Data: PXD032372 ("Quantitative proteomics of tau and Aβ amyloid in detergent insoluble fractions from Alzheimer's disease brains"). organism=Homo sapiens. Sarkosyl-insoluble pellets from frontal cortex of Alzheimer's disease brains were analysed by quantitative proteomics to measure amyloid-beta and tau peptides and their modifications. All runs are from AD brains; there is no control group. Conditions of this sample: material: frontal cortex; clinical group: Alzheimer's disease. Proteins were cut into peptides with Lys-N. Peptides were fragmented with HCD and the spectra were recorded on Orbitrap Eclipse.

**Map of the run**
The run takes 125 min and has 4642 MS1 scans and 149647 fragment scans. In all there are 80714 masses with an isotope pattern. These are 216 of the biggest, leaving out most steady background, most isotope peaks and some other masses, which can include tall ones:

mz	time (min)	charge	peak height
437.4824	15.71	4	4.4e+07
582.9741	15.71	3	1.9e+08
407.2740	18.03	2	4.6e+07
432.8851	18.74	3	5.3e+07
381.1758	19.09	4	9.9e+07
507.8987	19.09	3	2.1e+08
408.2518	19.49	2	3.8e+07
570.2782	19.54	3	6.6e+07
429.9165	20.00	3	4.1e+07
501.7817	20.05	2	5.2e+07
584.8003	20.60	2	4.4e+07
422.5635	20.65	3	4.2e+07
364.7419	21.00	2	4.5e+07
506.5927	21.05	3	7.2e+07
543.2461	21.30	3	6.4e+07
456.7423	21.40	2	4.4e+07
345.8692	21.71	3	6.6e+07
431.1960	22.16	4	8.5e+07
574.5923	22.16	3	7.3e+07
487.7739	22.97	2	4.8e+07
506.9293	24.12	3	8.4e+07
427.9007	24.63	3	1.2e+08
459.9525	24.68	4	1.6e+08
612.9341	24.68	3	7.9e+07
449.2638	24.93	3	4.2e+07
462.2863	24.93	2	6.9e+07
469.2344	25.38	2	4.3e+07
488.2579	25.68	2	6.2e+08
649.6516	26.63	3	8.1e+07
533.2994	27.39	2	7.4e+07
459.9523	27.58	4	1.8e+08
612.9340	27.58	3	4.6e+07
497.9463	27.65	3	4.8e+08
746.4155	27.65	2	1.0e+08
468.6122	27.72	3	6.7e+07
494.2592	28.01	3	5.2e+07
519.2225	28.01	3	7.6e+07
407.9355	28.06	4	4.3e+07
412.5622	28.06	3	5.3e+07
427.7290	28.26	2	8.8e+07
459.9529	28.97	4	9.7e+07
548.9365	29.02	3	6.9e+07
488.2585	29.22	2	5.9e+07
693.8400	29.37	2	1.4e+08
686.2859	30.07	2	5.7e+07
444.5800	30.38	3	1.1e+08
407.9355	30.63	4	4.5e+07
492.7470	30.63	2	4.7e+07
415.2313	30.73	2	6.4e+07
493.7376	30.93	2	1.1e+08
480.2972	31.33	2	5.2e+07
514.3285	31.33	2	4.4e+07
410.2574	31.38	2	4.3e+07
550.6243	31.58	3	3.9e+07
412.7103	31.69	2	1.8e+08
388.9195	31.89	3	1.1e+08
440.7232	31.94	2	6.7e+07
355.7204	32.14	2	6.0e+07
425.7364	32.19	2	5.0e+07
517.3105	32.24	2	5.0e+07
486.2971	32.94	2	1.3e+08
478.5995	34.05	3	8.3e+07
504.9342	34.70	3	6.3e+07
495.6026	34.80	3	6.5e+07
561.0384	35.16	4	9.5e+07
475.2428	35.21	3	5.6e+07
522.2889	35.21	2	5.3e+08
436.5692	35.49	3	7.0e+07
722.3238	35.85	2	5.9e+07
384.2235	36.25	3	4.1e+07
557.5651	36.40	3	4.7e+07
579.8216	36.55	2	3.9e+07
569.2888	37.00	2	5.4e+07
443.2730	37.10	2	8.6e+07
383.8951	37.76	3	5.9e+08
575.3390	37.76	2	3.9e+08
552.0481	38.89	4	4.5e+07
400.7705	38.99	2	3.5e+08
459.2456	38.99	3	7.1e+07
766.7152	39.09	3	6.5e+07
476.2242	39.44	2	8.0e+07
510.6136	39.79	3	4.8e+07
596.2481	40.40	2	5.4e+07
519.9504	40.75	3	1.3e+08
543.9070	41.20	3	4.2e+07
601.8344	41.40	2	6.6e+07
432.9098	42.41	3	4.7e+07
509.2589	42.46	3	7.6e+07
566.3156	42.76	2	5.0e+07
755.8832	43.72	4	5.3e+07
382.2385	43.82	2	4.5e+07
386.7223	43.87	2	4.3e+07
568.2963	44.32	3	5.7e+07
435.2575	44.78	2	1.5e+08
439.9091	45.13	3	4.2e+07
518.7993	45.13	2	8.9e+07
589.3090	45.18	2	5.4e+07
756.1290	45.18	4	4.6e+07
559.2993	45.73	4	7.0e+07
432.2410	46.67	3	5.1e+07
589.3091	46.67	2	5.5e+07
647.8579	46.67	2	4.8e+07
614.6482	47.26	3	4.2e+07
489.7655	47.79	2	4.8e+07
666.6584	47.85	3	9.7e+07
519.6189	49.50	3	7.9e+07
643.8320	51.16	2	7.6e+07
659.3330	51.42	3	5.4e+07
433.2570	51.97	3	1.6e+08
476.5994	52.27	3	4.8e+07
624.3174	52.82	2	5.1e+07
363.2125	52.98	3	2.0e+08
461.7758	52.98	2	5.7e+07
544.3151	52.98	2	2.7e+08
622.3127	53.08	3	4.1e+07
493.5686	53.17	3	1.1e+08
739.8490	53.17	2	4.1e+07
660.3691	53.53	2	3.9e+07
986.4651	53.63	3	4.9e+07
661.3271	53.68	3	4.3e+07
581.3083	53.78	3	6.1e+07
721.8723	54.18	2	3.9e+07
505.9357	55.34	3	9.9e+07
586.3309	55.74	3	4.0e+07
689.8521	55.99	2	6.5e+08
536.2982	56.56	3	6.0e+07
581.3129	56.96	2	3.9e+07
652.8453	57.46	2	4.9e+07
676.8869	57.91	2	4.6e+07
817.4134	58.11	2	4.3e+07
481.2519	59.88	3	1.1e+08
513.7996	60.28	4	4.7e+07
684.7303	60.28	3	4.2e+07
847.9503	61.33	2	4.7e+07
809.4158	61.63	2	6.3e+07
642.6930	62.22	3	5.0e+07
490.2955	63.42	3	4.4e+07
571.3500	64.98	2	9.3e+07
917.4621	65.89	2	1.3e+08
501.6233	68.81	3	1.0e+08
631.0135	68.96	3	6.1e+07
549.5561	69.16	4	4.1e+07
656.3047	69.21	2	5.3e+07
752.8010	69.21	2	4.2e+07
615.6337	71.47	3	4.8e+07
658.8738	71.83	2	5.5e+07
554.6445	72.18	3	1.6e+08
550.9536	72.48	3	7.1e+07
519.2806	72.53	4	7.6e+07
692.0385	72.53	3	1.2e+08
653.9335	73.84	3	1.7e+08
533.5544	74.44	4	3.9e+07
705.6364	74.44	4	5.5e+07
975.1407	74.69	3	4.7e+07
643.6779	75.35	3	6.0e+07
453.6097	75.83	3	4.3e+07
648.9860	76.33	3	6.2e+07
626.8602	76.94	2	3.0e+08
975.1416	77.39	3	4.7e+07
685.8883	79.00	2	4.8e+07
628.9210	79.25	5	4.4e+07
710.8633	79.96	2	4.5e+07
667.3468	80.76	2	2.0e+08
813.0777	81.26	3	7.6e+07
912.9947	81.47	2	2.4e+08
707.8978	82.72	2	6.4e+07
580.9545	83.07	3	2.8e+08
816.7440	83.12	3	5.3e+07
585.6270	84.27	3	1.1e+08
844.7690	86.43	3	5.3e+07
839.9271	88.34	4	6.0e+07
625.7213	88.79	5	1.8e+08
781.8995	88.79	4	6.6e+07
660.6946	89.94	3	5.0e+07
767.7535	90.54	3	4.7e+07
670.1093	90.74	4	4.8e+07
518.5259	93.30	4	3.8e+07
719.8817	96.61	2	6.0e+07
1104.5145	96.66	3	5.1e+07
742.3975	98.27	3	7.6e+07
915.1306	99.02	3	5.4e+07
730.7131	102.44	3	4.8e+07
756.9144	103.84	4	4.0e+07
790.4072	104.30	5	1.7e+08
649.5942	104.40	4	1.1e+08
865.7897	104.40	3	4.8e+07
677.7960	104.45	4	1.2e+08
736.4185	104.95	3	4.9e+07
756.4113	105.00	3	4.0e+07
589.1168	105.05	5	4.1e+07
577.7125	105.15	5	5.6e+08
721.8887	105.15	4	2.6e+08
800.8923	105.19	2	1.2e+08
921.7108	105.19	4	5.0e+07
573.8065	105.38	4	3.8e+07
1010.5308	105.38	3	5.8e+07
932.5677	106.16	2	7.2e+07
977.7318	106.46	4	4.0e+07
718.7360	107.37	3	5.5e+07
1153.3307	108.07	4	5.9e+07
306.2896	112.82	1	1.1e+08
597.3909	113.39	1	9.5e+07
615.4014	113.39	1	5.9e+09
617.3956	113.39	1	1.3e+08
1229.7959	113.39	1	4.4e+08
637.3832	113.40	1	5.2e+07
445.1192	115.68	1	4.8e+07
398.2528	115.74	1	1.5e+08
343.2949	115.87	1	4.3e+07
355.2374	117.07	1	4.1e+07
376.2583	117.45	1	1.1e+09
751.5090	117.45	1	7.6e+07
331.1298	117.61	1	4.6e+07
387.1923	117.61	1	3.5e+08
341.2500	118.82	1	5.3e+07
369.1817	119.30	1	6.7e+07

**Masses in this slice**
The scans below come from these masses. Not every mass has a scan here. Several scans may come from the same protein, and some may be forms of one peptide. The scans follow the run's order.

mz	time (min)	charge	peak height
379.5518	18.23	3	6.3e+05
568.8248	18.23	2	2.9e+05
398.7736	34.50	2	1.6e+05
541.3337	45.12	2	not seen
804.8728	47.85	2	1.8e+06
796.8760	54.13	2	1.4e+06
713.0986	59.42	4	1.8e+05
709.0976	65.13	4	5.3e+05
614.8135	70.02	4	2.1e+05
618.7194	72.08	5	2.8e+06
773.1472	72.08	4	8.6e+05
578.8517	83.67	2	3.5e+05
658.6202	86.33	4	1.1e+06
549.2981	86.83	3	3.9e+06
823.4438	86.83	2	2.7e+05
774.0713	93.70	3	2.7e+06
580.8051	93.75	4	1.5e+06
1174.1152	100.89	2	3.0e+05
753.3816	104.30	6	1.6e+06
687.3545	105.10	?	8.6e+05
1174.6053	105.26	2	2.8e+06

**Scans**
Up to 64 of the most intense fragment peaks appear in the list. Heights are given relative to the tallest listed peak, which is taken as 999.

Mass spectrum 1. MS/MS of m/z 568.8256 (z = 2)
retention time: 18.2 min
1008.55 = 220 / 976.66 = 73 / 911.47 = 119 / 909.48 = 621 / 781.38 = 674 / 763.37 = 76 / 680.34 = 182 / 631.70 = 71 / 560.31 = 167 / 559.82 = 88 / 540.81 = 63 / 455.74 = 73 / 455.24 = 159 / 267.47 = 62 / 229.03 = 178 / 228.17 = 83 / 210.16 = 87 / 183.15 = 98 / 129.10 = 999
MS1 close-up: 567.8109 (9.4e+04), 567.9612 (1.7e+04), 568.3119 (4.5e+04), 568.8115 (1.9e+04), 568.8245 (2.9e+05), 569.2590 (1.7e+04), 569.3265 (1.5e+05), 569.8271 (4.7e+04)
Candidates, best first:
1. KVKTIYRND (prob. 98%)
Peaks accounted for: b2-18 210.16, b2 228.17, y7^2 455.24, p-18^2 559.82, p-17^2 560.31, y5 680.34, y6-18 763.37, y6 781.38, y7 909.48, y8 1008.55

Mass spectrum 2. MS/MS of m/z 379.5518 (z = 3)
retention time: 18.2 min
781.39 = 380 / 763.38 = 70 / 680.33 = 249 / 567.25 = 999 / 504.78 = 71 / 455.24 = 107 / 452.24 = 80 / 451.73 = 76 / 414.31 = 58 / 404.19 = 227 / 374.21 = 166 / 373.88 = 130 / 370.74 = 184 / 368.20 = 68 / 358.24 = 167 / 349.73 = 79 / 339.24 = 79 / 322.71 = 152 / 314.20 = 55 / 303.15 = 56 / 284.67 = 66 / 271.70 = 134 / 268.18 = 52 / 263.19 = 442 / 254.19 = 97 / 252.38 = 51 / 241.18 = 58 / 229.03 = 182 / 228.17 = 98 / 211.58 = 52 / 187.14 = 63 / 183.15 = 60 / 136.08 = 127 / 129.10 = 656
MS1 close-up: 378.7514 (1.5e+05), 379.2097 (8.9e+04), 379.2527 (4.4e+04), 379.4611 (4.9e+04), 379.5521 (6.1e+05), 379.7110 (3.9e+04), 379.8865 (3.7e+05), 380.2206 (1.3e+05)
The same neutral mass as scan 1, at another charge and at about the same time. Shared peaks include that scan's b2, y5, y6 and y7^2.
Candidates, best first:
1. KVKTIYRND (prob. 99%)
Peaks accounted for: Imm-Y 136.08, b2 228.17, b3-17 339.24, p-17^3 373.88, p-17^3 M+1 374.21, y3 404.19, y7^2 455.24, y8^2 504.78, y4 567.25, y5 680.33, y6-18 763.38, y6 781.39

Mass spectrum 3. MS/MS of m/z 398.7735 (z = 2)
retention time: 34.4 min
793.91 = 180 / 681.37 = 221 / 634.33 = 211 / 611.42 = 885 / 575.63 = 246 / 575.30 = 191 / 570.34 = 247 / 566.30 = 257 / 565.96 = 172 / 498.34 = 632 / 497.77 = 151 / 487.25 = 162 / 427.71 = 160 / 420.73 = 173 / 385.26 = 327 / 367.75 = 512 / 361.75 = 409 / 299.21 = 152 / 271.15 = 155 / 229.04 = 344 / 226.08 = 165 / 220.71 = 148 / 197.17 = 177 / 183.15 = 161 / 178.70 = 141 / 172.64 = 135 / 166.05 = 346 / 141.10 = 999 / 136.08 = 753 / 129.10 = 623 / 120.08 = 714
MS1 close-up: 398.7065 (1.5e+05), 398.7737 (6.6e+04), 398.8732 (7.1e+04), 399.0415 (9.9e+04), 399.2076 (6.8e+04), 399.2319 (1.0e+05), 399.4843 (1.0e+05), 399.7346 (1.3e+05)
Candidates, best first:
1. KGLLPRL (prob. 60%)
Peaks accounted for: b3 299.21, y3 385.26, y4 498.34, y5 611.42

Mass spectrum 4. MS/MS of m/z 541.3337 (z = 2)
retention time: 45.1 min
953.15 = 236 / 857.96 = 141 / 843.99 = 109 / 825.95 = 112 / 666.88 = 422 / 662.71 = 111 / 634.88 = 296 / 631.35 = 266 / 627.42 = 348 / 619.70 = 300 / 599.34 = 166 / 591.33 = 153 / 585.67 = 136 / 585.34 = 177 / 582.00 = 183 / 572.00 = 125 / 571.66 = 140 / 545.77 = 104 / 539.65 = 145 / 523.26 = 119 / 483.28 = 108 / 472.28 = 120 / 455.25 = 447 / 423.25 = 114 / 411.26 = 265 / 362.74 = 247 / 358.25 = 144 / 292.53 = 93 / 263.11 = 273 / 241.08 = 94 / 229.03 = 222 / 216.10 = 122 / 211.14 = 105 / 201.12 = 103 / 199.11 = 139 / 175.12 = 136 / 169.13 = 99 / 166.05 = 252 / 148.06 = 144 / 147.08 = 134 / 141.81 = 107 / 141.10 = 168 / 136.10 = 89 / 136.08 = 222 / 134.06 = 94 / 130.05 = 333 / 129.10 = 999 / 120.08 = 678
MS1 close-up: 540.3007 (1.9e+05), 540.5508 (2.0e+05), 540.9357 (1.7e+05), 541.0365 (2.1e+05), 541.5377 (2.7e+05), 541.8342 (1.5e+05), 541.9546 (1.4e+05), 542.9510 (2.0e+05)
Candidates, best first:
1. KTKVGLPPLE (prob. 90%)
Peaks accounted for: y1-18 130.05, y1 148.06, b7^2 362.74, b8^2 411.26, y4 455.25, b6 627.42

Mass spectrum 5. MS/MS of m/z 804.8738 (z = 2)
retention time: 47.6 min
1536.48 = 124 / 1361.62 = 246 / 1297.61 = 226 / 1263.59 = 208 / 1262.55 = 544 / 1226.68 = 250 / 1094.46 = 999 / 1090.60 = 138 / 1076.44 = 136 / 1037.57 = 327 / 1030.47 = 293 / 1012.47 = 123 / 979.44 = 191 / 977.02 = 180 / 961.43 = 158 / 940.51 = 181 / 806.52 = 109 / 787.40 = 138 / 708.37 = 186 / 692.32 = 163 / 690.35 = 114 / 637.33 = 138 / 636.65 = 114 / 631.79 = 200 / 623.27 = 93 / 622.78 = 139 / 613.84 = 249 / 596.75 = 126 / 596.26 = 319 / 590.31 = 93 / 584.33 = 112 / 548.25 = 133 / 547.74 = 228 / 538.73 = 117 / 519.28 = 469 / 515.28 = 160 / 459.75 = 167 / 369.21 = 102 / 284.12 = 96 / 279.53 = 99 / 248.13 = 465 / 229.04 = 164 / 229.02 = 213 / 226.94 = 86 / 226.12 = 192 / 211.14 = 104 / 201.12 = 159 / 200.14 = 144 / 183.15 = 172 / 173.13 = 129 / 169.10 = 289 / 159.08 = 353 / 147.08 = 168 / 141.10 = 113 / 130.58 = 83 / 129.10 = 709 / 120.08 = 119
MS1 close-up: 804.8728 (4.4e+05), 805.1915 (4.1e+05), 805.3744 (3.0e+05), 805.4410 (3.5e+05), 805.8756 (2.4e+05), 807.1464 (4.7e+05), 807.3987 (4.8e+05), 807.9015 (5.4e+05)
Candidates, best first:
1. KM(ox)SESLDTADPAVTGA (prob. 90%)
Peaks accounted for: y2 147.08, y3 248.13, int ADP 284.12, int PAVT 369.21, y6 515.28, b10-18^2 538.73, b10^2 547.74, b11^2 596.26, b12-18^2 622.78, b12-17^2 623.27, b12^2 631.79, b6 692.32, b9-18 961.43, b9 979.44, b10-64 1030.47, b10 1094.46, b12 1262.55, b13 1361.62

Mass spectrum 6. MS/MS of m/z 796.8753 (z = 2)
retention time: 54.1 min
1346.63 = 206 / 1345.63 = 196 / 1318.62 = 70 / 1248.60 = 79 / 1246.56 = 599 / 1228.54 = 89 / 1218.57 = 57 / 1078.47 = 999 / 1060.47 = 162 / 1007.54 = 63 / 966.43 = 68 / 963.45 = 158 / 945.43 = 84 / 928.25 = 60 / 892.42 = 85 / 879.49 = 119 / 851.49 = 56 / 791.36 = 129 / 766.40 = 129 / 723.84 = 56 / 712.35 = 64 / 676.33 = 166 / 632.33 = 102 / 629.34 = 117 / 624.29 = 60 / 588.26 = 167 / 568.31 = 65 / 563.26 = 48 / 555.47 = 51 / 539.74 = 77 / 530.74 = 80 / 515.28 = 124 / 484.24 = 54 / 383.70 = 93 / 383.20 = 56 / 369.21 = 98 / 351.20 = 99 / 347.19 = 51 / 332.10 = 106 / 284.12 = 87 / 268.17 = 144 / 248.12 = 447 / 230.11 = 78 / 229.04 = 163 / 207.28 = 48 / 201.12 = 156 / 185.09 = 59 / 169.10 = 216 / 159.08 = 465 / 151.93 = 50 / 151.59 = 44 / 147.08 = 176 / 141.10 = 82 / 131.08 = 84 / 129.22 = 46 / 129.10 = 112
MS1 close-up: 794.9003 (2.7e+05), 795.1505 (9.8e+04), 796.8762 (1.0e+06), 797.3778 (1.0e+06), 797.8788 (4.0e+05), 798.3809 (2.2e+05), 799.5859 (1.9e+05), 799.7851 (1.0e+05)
Against scan 5, the neutral mass is about 16.00 Da lighter. Recurring here: scan 5's y2, y3 and y6. Shifted by that mass, divided by the ion's charge: scan 5's b6 to 676.33, b9 to 963.45, b10 to 1078.47, b10^2 to 539.74, b11^2 to 588.26.
Candidates, best first:
1. KMSESLDTADPAVTGA (prob. 98%)
Peaks accounted for: int TG-28 131.08, int PA-28 141.10, y2 147.08, int TG 159.08, int PA 169.10, int SL 201.12, y3-18 230.11, y3 248.12, int PAV 268.17, int ADP 284.12, y4 347.19, int PAVT 369.21, y6 515.28, b10-18^2 530.74, b10^2 539.74, b11^2 588.26, b6 676.33, b14^2 723.84, b7 791.36, b9-18 945.43, b9 963.45, b10-18 1060.47, b10 1078.47, b12-18 1228.54, b12 1246.56, b13 1345.63, b13 M+1 1346.63

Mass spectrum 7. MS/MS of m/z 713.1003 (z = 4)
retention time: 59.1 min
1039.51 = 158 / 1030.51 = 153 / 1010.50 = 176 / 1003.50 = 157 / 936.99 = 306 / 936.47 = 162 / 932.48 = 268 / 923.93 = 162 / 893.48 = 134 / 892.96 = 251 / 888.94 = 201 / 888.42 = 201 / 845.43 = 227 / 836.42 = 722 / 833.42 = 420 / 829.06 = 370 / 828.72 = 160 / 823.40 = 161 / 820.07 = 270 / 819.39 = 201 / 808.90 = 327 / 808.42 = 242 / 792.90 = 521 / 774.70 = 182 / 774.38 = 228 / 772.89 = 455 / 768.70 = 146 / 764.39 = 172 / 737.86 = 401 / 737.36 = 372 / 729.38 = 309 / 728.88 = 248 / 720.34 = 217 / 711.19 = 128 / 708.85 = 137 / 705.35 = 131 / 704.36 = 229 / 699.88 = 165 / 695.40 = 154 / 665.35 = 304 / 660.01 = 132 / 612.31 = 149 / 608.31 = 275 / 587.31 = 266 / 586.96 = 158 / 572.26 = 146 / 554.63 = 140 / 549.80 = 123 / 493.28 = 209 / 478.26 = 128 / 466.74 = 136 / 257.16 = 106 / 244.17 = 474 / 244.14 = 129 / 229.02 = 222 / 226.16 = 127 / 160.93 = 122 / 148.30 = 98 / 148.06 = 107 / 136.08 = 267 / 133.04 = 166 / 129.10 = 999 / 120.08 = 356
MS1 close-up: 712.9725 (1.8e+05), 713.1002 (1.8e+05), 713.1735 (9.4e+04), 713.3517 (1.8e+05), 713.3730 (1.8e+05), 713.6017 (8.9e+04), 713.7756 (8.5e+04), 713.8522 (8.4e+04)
Candidates, best first:
1. KEGGQYGLVAAC(cam)AAGGQGHAM(ox)IVEAYPK (prob. 90%)
Peaks accounted for: y1-18 129.10, Imm-C(cam) 133.04, Imm-Y 136.08, y2-18 226.16, y2 244.17, b9^2 466.74, y4 478.26, y13^2 708.85, b7 720.34, y14^2 737.36, y14^2 M+1 737.86, y15^2 772.89, b8 833.42, y17^2 888.42, y18^2 923.93, b9 932.48, b10 1003.50

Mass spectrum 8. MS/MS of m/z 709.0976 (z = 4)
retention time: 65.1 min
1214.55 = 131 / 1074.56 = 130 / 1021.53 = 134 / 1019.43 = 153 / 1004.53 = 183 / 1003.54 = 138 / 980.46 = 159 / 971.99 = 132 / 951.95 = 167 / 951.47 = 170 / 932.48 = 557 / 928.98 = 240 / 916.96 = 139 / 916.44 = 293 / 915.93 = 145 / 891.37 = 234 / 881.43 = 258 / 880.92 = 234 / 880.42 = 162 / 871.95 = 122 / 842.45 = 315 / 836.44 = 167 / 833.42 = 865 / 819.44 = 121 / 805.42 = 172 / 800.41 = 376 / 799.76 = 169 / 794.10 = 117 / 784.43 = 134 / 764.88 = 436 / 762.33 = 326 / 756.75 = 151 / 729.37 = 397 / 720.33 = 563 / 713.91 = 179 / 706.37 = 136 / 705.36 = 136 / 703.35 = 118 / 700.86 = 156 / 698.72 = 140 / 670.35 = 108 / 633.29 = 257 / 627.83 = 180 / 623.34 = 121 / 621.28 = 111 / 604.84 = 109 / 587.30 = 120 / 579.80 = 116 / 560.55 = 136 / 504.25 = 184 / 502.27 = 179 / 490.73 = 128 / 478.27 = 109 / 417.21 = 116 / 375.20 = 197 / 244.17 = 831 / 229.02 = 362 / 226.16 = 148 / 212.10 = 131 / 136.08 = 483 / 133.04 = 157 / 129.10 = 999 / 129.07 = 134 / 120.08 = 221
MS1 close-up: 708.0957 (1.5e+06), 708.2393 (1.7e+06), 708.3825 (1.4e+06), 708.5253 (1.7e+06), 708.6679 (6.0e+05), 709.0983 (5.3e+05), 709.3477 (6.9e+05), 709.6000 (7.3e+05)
Compared with scan 7, this peptide measures about 16.01 Da lighter. The peaks in common include scan 7's b7, b8, b9, y2 and y4. Shifted by that mass, divided by the ion's charge: scan 7's y13^2 to 700.86, y14^2 to 729.37, y15^2 to 764.88, y17^2 to 880.42, y18^2 to 915.93.
Candidates, best first:
1. KEGGQYGLVAAC(cam)AAGGQGHAMIVEAYPK (prob. 99%)
Peaks accounted for: int AG 129.07, y1-18 129.10, Imm-C(cam) 133.04, Imm-Y 136.08, y2-18 226.16, y2 244.17, b8^2 417.21, y4 478.27, b10^2 502.27, y10^2 579.80, y13^2 700.86, y21^3 705.36, y6 706.37, b7 720.33, y14^2 729.37, y15^2 764.88, y16^2 800.41, a8 805.42, b8 833.42, y17^2 880.42, y18^2 915.93, y18^2 M+1 916.44, b9 932.48, y19^2 951.47, b10 1003.54, y9-17 1004.53, y9 1021.53, b11 1074.56

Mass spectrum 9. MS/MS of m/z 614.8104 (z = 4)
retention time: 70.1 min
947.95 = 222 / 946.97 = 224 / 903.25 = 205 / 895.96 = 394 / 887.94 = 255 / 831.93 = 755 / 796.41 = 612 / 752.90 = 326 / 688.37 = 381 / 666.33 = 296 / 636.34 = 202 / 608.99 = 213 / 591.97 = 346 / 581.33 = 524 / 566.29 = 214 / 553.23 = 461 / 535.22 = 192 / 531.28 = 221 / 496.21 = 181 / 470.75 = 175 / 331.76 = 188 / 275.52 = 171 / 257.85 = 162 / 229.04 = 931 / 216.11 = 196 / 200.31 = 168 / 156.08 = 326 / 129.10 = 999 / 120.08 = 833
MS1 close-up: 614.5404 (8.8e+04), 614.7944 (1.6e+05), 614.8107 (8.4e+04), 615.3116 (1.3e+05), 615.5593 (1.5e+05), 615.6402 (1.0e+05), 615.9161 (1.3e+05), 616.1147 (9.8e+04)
Candidates, best first:
1. (ac)-SHQTGIQASEDVKEIFARARNG (prob. 90%)
Peaks accounted for: Imm-F 120.08, b4 496.21, y14^3 531.28, b5-18 535.22, b5 553.23, y10^2 581.33, b6 666.33, y12^2 688.37, y13^2 752.90, y14^2 796.41, y15^2 831.93, y16^2 895.96

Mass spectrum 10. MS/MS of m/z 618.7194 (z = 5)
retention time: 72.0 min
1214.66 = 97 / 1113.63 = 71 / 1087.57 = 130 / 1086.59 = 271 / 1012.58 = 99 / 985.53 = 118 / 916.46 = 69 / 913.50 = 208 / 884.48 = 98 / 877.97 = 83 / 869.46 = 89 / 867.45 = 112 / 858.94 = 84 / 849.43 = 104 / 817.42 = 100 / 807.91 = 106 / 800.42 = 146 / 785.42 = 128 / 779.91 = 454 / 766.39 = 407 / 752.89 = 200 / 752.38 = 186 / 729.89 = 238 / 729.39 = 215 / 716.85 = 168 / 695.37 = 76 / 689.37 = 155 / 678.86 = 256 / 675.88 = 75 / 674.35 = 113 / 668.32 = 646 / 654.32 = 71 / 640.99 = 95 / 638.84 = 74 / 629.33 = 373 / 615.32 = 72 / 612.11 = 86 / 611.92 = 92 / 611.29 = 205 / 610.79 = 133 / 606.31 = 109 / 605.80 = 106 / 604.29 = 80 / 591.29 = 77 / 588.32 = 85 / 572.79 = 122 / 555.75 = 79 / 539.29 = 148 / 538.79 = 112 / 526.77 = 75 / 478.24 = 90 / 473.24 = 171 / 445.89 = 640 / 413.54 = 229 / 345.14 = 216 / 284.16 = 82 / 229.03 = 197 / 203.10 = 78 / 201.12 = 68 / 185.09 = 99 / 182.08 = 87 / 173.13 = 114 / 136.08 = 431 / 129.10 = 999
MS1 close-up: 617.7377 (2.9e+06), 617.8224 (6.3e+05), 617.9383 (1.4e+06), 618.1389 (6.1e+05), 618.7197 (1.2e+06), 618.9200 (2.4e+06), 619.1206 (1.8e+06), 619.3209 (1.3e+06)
Candidates, best first:
1. KC(cam)DLHRLEEGPPVTTVLTREDGLKYY (prob. 99%)
Peaks accounted for: Imm-Y 136.08, int VT-28 173.13, y1 182.08, int TT-18 185.09, int VT 201.12, int TT 203.10, y2 345.14, b10^3 413.54, b11^3 445.89, y3 473.24, b12^3 478.24, b8^2 526.77, y9^2 572.79, b9^2 591.29, b10-18^2 610.79, b10-17^2 611.29, p-17^5 615.32, y10^2 629.33, b11^2 668.32, y11^2 678.86, b12^2 716.85, y12^2 729.39, y12^2 M+1 729.89, b13^2 766.39, y13^2 779.91, b14-18^2 807.91, b15^2 867.45, y15-17^2 869.46, y15^2 877.97

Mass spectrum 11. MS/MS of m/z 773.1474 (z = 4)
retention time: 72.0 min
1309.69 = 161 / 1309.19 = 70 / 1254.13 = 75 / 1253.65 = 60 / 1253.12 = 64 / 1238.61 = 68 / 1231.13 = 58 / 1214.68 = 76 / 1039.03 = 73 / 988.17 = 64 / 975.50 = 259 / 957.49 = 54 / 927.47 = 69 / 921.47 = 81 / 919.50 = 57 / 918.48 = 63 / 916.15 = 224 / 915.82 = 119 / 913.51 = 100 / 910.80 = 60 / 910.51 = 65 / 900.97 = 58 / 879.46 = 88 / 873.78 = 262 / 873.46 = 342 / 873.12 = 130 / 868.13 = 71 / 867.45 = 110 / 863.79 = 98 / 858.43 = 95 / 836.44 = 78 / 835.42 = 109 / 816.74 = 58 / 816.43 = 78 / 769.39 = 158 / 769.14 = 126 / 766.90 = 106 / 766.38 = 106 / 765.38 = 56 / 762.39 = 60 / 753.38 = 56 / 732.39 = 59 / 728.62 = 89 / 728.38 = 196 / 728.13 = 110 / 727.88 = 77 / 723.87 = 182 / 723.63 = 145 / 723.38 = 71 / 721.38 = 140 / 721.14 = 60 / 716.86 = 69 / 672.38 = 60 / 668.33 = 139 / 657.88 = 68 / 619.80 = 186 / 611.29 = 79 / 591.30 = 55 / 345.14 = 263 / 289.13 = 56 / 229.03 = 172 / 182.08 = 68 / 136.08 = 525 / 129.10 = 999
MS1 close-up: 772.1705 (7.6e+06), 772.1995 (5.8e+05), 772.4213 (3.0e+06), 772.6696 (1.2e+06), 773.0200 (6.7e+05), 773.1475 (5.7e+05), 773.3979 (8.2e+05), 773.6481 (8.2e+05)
The same neutral mass as scan 10, at another charge and at about the same time. The peaks in common include that scan's b9^2, b11^2, b12^2, b13^2, b15^2, y1 and y2.
Candidates, best first:
1. KC(cam)DLHRLEEGPPVTTVLTREDGLKYY (prob. 90%)
Peaks accounted for: Imm-Y 136.08, y1 182.08, b2 289.13, y2 345.14, b9^2 591.30, b10-17^2 611.29, b10^2 619.80, b11^2 668.33, b12^2 716.86, b13^2 766.38, b21^3 816.43, b22^3 835.42, b15-18^2 858.43, b15^2 867.45, b23^3 873.12, b23^3 M+1 873.46, b24^3 915.82, b24^3 M+1 916.15, b10 1238.61, b23^2 1309.19, b23^2 M+1 1309.69

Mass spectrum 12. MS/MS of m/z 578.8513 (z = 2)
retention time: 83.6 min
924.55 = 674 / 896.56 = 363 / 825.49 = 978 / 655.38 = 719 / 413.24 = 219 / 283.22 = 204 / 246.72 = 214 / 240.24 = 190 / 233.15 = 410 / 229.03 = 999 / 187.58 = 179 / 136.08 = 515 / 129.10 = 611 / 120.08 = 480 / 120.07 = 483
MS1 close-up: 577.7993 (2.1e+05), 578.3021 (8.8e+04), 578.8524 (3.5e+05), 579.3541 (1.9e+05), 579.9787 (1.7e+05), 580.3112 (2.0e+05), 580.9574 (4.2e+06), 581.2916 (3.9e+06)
Candidates, best first:
1. KEAINVIGVTL (prob. 90%)
Peaks accounted for: y2 233.15, b6 655.38, b8 825.49, a9 896.56, b9 924.55

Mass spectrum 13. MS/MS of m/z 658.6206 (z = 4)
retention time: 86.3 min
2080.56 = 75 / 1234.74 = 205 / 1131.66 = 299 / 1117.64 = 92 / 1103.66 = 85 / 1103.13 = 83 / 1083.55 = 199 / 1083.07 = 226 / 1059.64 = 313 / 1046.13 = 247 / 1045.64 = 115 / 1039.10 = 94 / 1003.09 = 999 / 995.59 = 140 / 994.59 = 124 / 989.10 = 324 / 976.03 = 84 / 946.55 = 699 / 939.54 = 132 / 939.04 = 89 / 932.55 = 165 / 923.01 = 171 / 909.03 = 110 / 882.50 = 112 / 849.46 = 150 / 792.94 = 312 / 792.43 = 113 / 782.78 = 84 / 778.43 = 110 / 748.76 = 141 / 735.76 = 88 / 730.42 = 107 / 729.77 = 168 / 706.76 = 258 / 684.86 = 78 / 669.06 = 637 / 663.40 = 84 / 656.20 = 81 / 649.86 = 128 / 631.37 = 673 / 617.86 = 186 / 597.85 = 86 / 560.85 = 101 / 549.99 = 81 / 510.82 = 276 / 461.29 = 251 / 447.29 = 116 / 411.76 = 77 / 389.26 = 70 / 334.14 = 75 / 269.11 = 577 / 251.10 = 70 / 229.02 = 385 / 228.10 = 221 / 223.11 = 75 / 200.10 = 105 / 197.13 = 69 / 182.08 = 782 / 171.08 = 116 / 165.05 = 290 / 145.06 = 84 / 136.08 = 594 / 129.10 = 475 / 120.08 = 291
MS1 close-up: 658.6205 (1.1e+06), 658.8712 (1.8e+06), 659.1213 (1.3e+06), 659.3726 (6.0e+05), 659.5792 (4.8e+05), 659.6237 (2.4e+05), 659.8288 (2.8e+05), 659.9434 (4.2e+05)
Candidates, best first:
1. KPNIRNVVVVDGVRTPFLLSGTSY (prob. 99%)
Peaks accounted for: Imm-F 120.08, Imm-Y 136.08, int SG 145.06, y1 182.08, y2-18 251.10, y2 269.11, b7^2 411.76, b8^2 461.29, b9^2 510.82, b15^3 549.99, b11^2 617.86, b17^3 631.37, b18^3 669.06, b19^3 706.76, b20^3 735.76, b17^2 946.55, b18-17^2 994.59, b18^2 1003.09, b19^2 1059.64, b20^2 1103.13, b21^2 1131.66, b11 1234.74

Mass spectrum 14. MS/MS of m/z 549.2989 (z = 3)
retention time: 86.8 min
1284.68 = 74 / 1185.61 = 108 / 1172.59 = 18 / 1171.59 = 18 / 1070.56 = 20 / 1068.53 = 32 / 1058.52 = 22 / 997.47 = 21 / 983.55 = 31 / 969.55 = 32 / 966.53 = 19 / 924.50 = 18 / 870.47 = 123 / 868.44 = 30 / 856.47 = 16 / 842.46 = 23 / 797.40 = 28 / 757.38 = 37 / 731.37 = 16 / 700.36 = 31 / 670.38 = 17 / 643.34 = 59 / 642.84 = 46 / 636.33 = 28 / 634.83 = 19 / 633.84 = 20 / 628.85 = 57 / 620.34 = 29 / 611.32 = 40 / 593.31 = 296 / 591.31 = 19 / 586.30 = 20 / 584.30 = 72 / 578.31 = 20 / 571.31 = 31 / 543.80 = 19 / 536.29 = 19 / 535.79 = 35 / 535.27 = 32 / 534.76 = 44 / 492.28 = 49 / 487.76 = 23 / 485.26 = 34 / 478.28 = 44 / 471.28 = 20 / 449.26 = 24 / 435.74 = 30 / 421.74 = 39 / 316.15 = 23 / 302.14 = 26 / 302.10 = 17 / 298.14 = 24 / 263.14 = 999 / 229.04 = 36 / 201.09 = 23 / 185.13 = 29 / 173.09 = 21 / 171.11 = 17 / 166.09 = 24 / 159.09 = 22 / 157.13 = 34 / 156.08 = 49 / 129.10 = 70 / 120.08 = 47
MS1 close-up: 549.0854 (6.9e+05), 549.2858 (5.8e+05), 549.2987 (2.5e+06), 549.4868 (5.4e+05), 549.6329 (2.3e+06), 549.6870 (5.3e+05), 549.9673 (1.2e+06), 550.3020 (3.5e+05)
Candidates, best first:
1. KKAQDEGLLSDVVPF (prob. 99%)
Peaks accounted for: Imm-F 120.08, b2^2 129.10, y1 166.09, int GL 171.11, y2 263.14, int LSD-18 298.14, int DEG 302.10, int SDV 302.14, int LSD 316.15, b8^2 435.74, b9^2 492.28, b10^2 535.79, b5 571.31, b11-18^2 584.30, b11^2 593.31, b12-18^2 633.84, b12^2 642.84, b12^2 M+1 643.34, b6 700.36, b7 757.38, b8 870.47, b9-17 966.53, b9 983.55, y11-18 1172.59, b11 1185.61, b12 1284.68

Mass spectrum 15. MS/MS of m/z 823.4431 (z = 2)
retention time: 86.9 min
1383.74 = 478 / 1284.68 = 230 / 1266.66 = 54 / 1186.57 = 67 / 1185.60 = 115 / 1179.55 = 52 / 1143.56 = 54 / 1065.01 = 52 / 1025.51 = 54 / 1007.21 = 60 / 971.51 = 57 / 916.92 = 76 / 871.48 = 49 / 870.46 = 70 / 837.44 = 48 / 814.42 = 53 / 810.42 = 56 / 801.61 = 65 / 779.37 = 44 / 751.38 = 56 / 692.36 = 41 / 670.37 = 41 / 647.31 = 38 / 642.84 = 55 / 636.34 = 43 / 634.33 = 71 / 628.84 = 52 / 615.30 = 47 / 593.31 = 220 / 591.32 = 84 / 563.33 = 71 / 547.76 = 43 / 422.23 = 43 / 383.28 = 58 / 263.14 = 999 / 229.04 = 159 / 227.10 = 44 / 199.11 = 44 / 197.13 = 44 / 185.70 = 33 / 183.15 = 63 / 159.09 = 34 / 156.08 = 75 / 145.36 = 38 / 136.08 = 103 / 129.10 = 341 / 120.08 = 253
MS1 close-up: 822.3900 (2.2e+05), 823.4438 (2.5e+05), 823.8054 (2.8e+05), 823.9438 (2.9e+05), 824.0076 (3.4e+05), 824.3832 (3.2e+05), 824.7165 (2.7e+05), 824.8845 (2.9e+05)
The same neutral mass as scan 14, at another charge and at about the same time. Recurring here: that scan's b8, b11, b11^2, b12, b12^2 and y2.
Candidates, best first:
1. KKAQDEGLLSDVVPF (prob. 90%)
Peaks accounted for: Imm-F 120.08, int VP 197.13, y2 263.14, b11^2 593.31, b12-17^2 634.33, b12^2 642.84, p-18^2 814.42, b8 870.46, y8-18 871.48, b11 1185.60, b12-18 1266.66, b12 1284.68, b13 1383.74

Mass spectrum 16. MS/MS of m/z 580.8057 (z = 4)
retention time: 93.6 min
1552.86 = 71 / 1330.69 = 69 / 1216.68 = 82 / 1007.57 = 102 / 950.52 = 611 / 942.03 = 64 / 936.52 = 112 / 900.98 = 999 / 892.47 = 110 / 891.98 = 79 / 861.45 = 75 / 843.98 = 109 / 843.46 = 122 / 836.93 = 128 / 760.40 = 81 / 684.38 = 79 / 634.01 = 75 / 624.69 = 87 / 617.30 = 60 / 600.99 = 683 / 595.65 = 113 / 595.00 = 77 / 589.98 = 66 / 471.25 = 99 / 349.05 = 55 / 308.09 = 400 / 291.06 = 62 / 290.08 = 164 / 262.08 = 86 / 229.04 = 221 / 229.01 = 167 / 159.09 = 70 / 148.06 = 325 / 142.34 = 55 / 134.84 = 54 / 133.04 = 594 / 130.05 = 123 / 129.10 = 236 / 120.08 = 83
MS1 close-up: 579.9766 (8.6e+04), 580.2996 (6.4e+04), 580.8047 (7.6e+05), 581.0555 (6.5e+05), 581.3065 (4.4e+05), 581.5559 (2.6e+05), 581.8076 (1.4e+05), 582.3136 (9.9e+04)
Candidates, best first:
1. KDNINVKQTFERLVDVIC(cam)E (prob. 90%)
Peaks accounted for: Imm-F 120.08, y1-18 130.05, Imm-C(cam) 133.04, y1 148.06, y2-18 290.08, y2 308.09, b4 471.25, b15^3 600.99, b16^3 634.01, b6 684.38, b14^2 843.46, b15-18^2 891.98, b15-17^2 892.47, b15^2 900.98, b16^2 950.52

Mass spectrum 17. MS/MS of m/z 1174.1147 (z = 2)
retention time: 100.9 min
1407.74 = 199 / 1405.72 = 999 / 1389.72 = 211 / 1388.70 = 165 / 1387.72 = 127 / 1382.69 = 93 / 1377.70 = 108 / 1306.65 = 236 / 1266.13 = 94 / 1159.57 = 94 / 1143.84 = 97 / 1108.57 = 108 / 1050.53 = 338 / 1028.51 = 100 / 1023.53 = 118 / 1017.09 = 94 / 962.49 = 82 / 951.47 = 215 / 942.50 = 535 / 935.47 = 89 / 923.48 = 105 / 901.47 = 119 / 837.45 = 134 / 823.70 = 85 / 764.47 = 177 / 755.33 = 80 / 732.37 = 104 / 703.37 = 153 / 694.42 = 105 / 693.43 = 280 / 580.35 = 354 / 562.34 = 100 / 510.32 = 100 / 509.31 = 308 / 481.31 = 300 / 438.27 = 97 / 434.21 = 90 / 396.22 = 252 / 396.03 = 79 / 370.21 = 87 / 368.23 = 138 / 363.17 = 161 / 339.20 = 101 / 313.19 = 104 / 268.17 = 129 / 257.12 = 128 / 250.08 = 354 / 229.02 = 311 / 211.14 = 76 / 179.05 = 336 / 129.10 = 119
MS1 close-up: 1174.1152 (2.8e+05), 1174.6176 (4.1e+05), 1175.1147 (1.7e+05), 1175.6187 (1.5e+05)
Candidates, best first:
1. KNFYGGNGIVGAQVPLGAGIALAC(cam) (prob. 90%)
Peaks accounted for: y1 179.05, int PL 211.14, y2 250.08, int GAQ 257.12, int PLG 268.17, int AGIA 313.19, int PLGA 339.20, y3 363.17, int AQVP 396.22, y4 434.21, int PLGAGI 509.31, b14^2 703.37, y8 732.37, y10 942.50, b9 951.47, b10 1050.53, b13 1306.65, b14-18 1387.72, b14-17 1388.70, b14-17 M+1 1389.72, b14 1405.72

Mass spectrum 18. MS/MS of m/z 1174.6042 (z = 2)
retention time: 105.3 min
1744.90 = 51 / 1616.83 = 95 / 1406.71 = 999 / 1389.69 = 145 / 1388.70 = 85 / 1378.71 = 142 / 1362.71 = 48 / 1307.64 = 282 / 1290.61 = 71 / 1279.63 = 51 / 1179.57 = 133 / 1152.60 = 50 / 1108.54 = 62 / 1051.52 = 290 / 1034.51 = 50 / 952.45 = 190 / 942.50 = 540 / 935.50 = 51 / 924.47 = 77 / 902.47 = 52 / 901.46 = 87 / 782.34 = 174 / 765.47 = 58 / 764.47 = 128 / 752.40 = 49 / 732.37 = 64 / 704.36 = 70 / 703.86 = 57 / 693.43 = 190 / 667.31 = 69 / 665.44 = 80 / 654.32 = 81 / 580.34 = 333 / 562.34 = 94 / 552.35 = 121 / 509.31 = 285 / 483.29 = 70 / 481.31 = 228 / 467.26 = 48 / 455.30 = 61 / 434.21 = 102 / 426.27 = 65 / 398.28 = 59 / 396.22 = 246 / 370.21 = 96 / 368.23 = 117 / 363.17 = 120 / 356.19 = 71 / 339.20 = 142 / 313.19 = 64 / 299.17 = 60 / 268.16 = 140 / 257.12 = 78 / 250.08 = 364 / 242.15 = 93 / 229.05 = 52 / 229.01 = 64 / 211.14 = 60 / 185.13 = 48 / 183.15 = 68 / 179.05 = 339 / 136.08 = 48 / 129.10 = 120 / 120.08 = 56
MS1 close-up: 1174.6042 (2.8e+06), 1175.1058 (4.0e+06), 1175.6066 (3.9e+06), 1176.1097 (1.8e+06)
Relative to scan 17, this peptide measures about 0.98 Da heavier. The peaks in common include scan 17's y1, y2, y3, y4, y8 and y10. Moved by the same mass, divided by the ion's charge: scan 17's b9 to 952.45, b10 to 1051.52, b13 to 1307.64, b14 to 1406.71, b14^2 to 703.86.
Candidates, best first:
1. KNFYGGN(deam)GIVGAQVPLGAGIALAC(cam) (prob. 95%)
Peaks accounted for: Imm-F 120.08, Imm-Y 136.08, y1 179.05, int PL-28 183.15, int IA 185.13, int PL 211.14, int LGA 242.15, y2 250.08, int GAQ 257.12, int PLG 268.16, int AQV 299.17, int AGIA 313.19, int PLGA 339.20, int VGAQ 356.19, y3 363.17, int AQVP 396.22, y4 434.21, int PLGAGI 509.31, b13^2 654.32, b6 667.31, b14^2 703.86, b14^2 M+1 704.36, y8 732.37, b7 782.34, b19^2 901.46, y10 942.50, b9 952.45, b10 1051.52, b11 1108.54, y12-17 1152.60, b12 1179.57, a13 1279.63, b13-17 1290.61, b13 1307.64, a14 1378.71, b14-18 1388.70, b14-17 1389.69, b14 1406.71, b16 1616.83, b18 1744.90

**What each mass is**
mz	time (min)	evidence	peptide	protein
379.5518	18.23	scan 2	KVKTIYRND	RAB3A
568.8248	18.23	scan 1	KVKTIYRND	RAB3A
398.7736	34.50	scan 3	KGLLPRL (uncertain)	-
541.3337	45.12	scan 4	KTKVGLPPLE	HADHB
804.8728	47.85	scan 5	KM(ox)SESLDTADPAVTGA	RAB3A
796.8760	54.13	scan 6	KMSESLDTADPAVTGA	RAB3A
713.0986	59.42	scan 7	KEGGQYGLVAAC(cam)AAGGQGHAM(ox)IVEAYPK	HADHB
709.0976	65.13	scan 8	KEGGQYGLVAAC(cam)AAGGQGHAMIVEAYPK	HADHB
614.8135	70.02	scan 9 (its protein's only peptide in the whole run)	(ac)-SHQTGIQASEDVKEIFARARNG	TWF1 (rests on one peptide)
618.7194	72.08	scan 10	KC(cam)DLHRLEEGPPVTTVLTREDGLKYY	PDHA1
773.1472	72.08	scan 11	KC(cam)DLHRLEEGPPVTTVLTREDGLKYY	PDHA1
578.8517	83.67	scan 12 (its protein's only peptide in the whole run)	KEAINVIGVTL	RALGAPA2 (rests on one peptide)
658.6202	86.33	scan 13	KPNIRNVVVVDGVRTPFLLSGTSY	HADHB
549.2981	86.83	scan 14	KKAQDEGLLSDVVPF	HADHB
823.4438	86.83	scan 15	KKAQDEGLLSDVVPF	HADHB
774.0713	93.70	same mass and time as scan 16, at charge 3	KDNINVKQTFERLVDVIC(cam)E	RAB3A
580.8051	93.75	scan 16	KDNINVKQTFERLVDVIC(cam)E	RAB3A
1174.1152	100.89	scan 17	KNFYGGNGIVGAQVPLGAGIALAC(cam)	PDHA1
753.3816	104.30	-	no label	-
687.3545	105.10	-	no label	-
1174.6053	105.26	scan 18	KNFYGGN(deam)GIVGAQVPLGAGIALAC(cam)	PDHA1

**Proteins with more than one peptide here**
- Scans 1, 2, 5, 6 and 16: 3 peptides of Ras-related protein Rab-3A (RAB3A, P20336). These scans cover residues 60-68 and 167-201 of its 220 residues.
- Scans 4, 7, 8, 13, 14 and 15: 4 peptides of Trifunctional enzyme subunit beta, mitochondrial (HADHB, P55084). These scans cover residues 48-71, 253-267, 406-415 and 447-474 of its 474 residues.
- Scans 10, 11, 17 and 18: 2 peptides of Pyruvate dehydrogenase E1 component subunit alpha, somatic form, mitochondrial (PDHA1, P08559). These scans cover residues 40-65 and 158-181 of its 390 residues.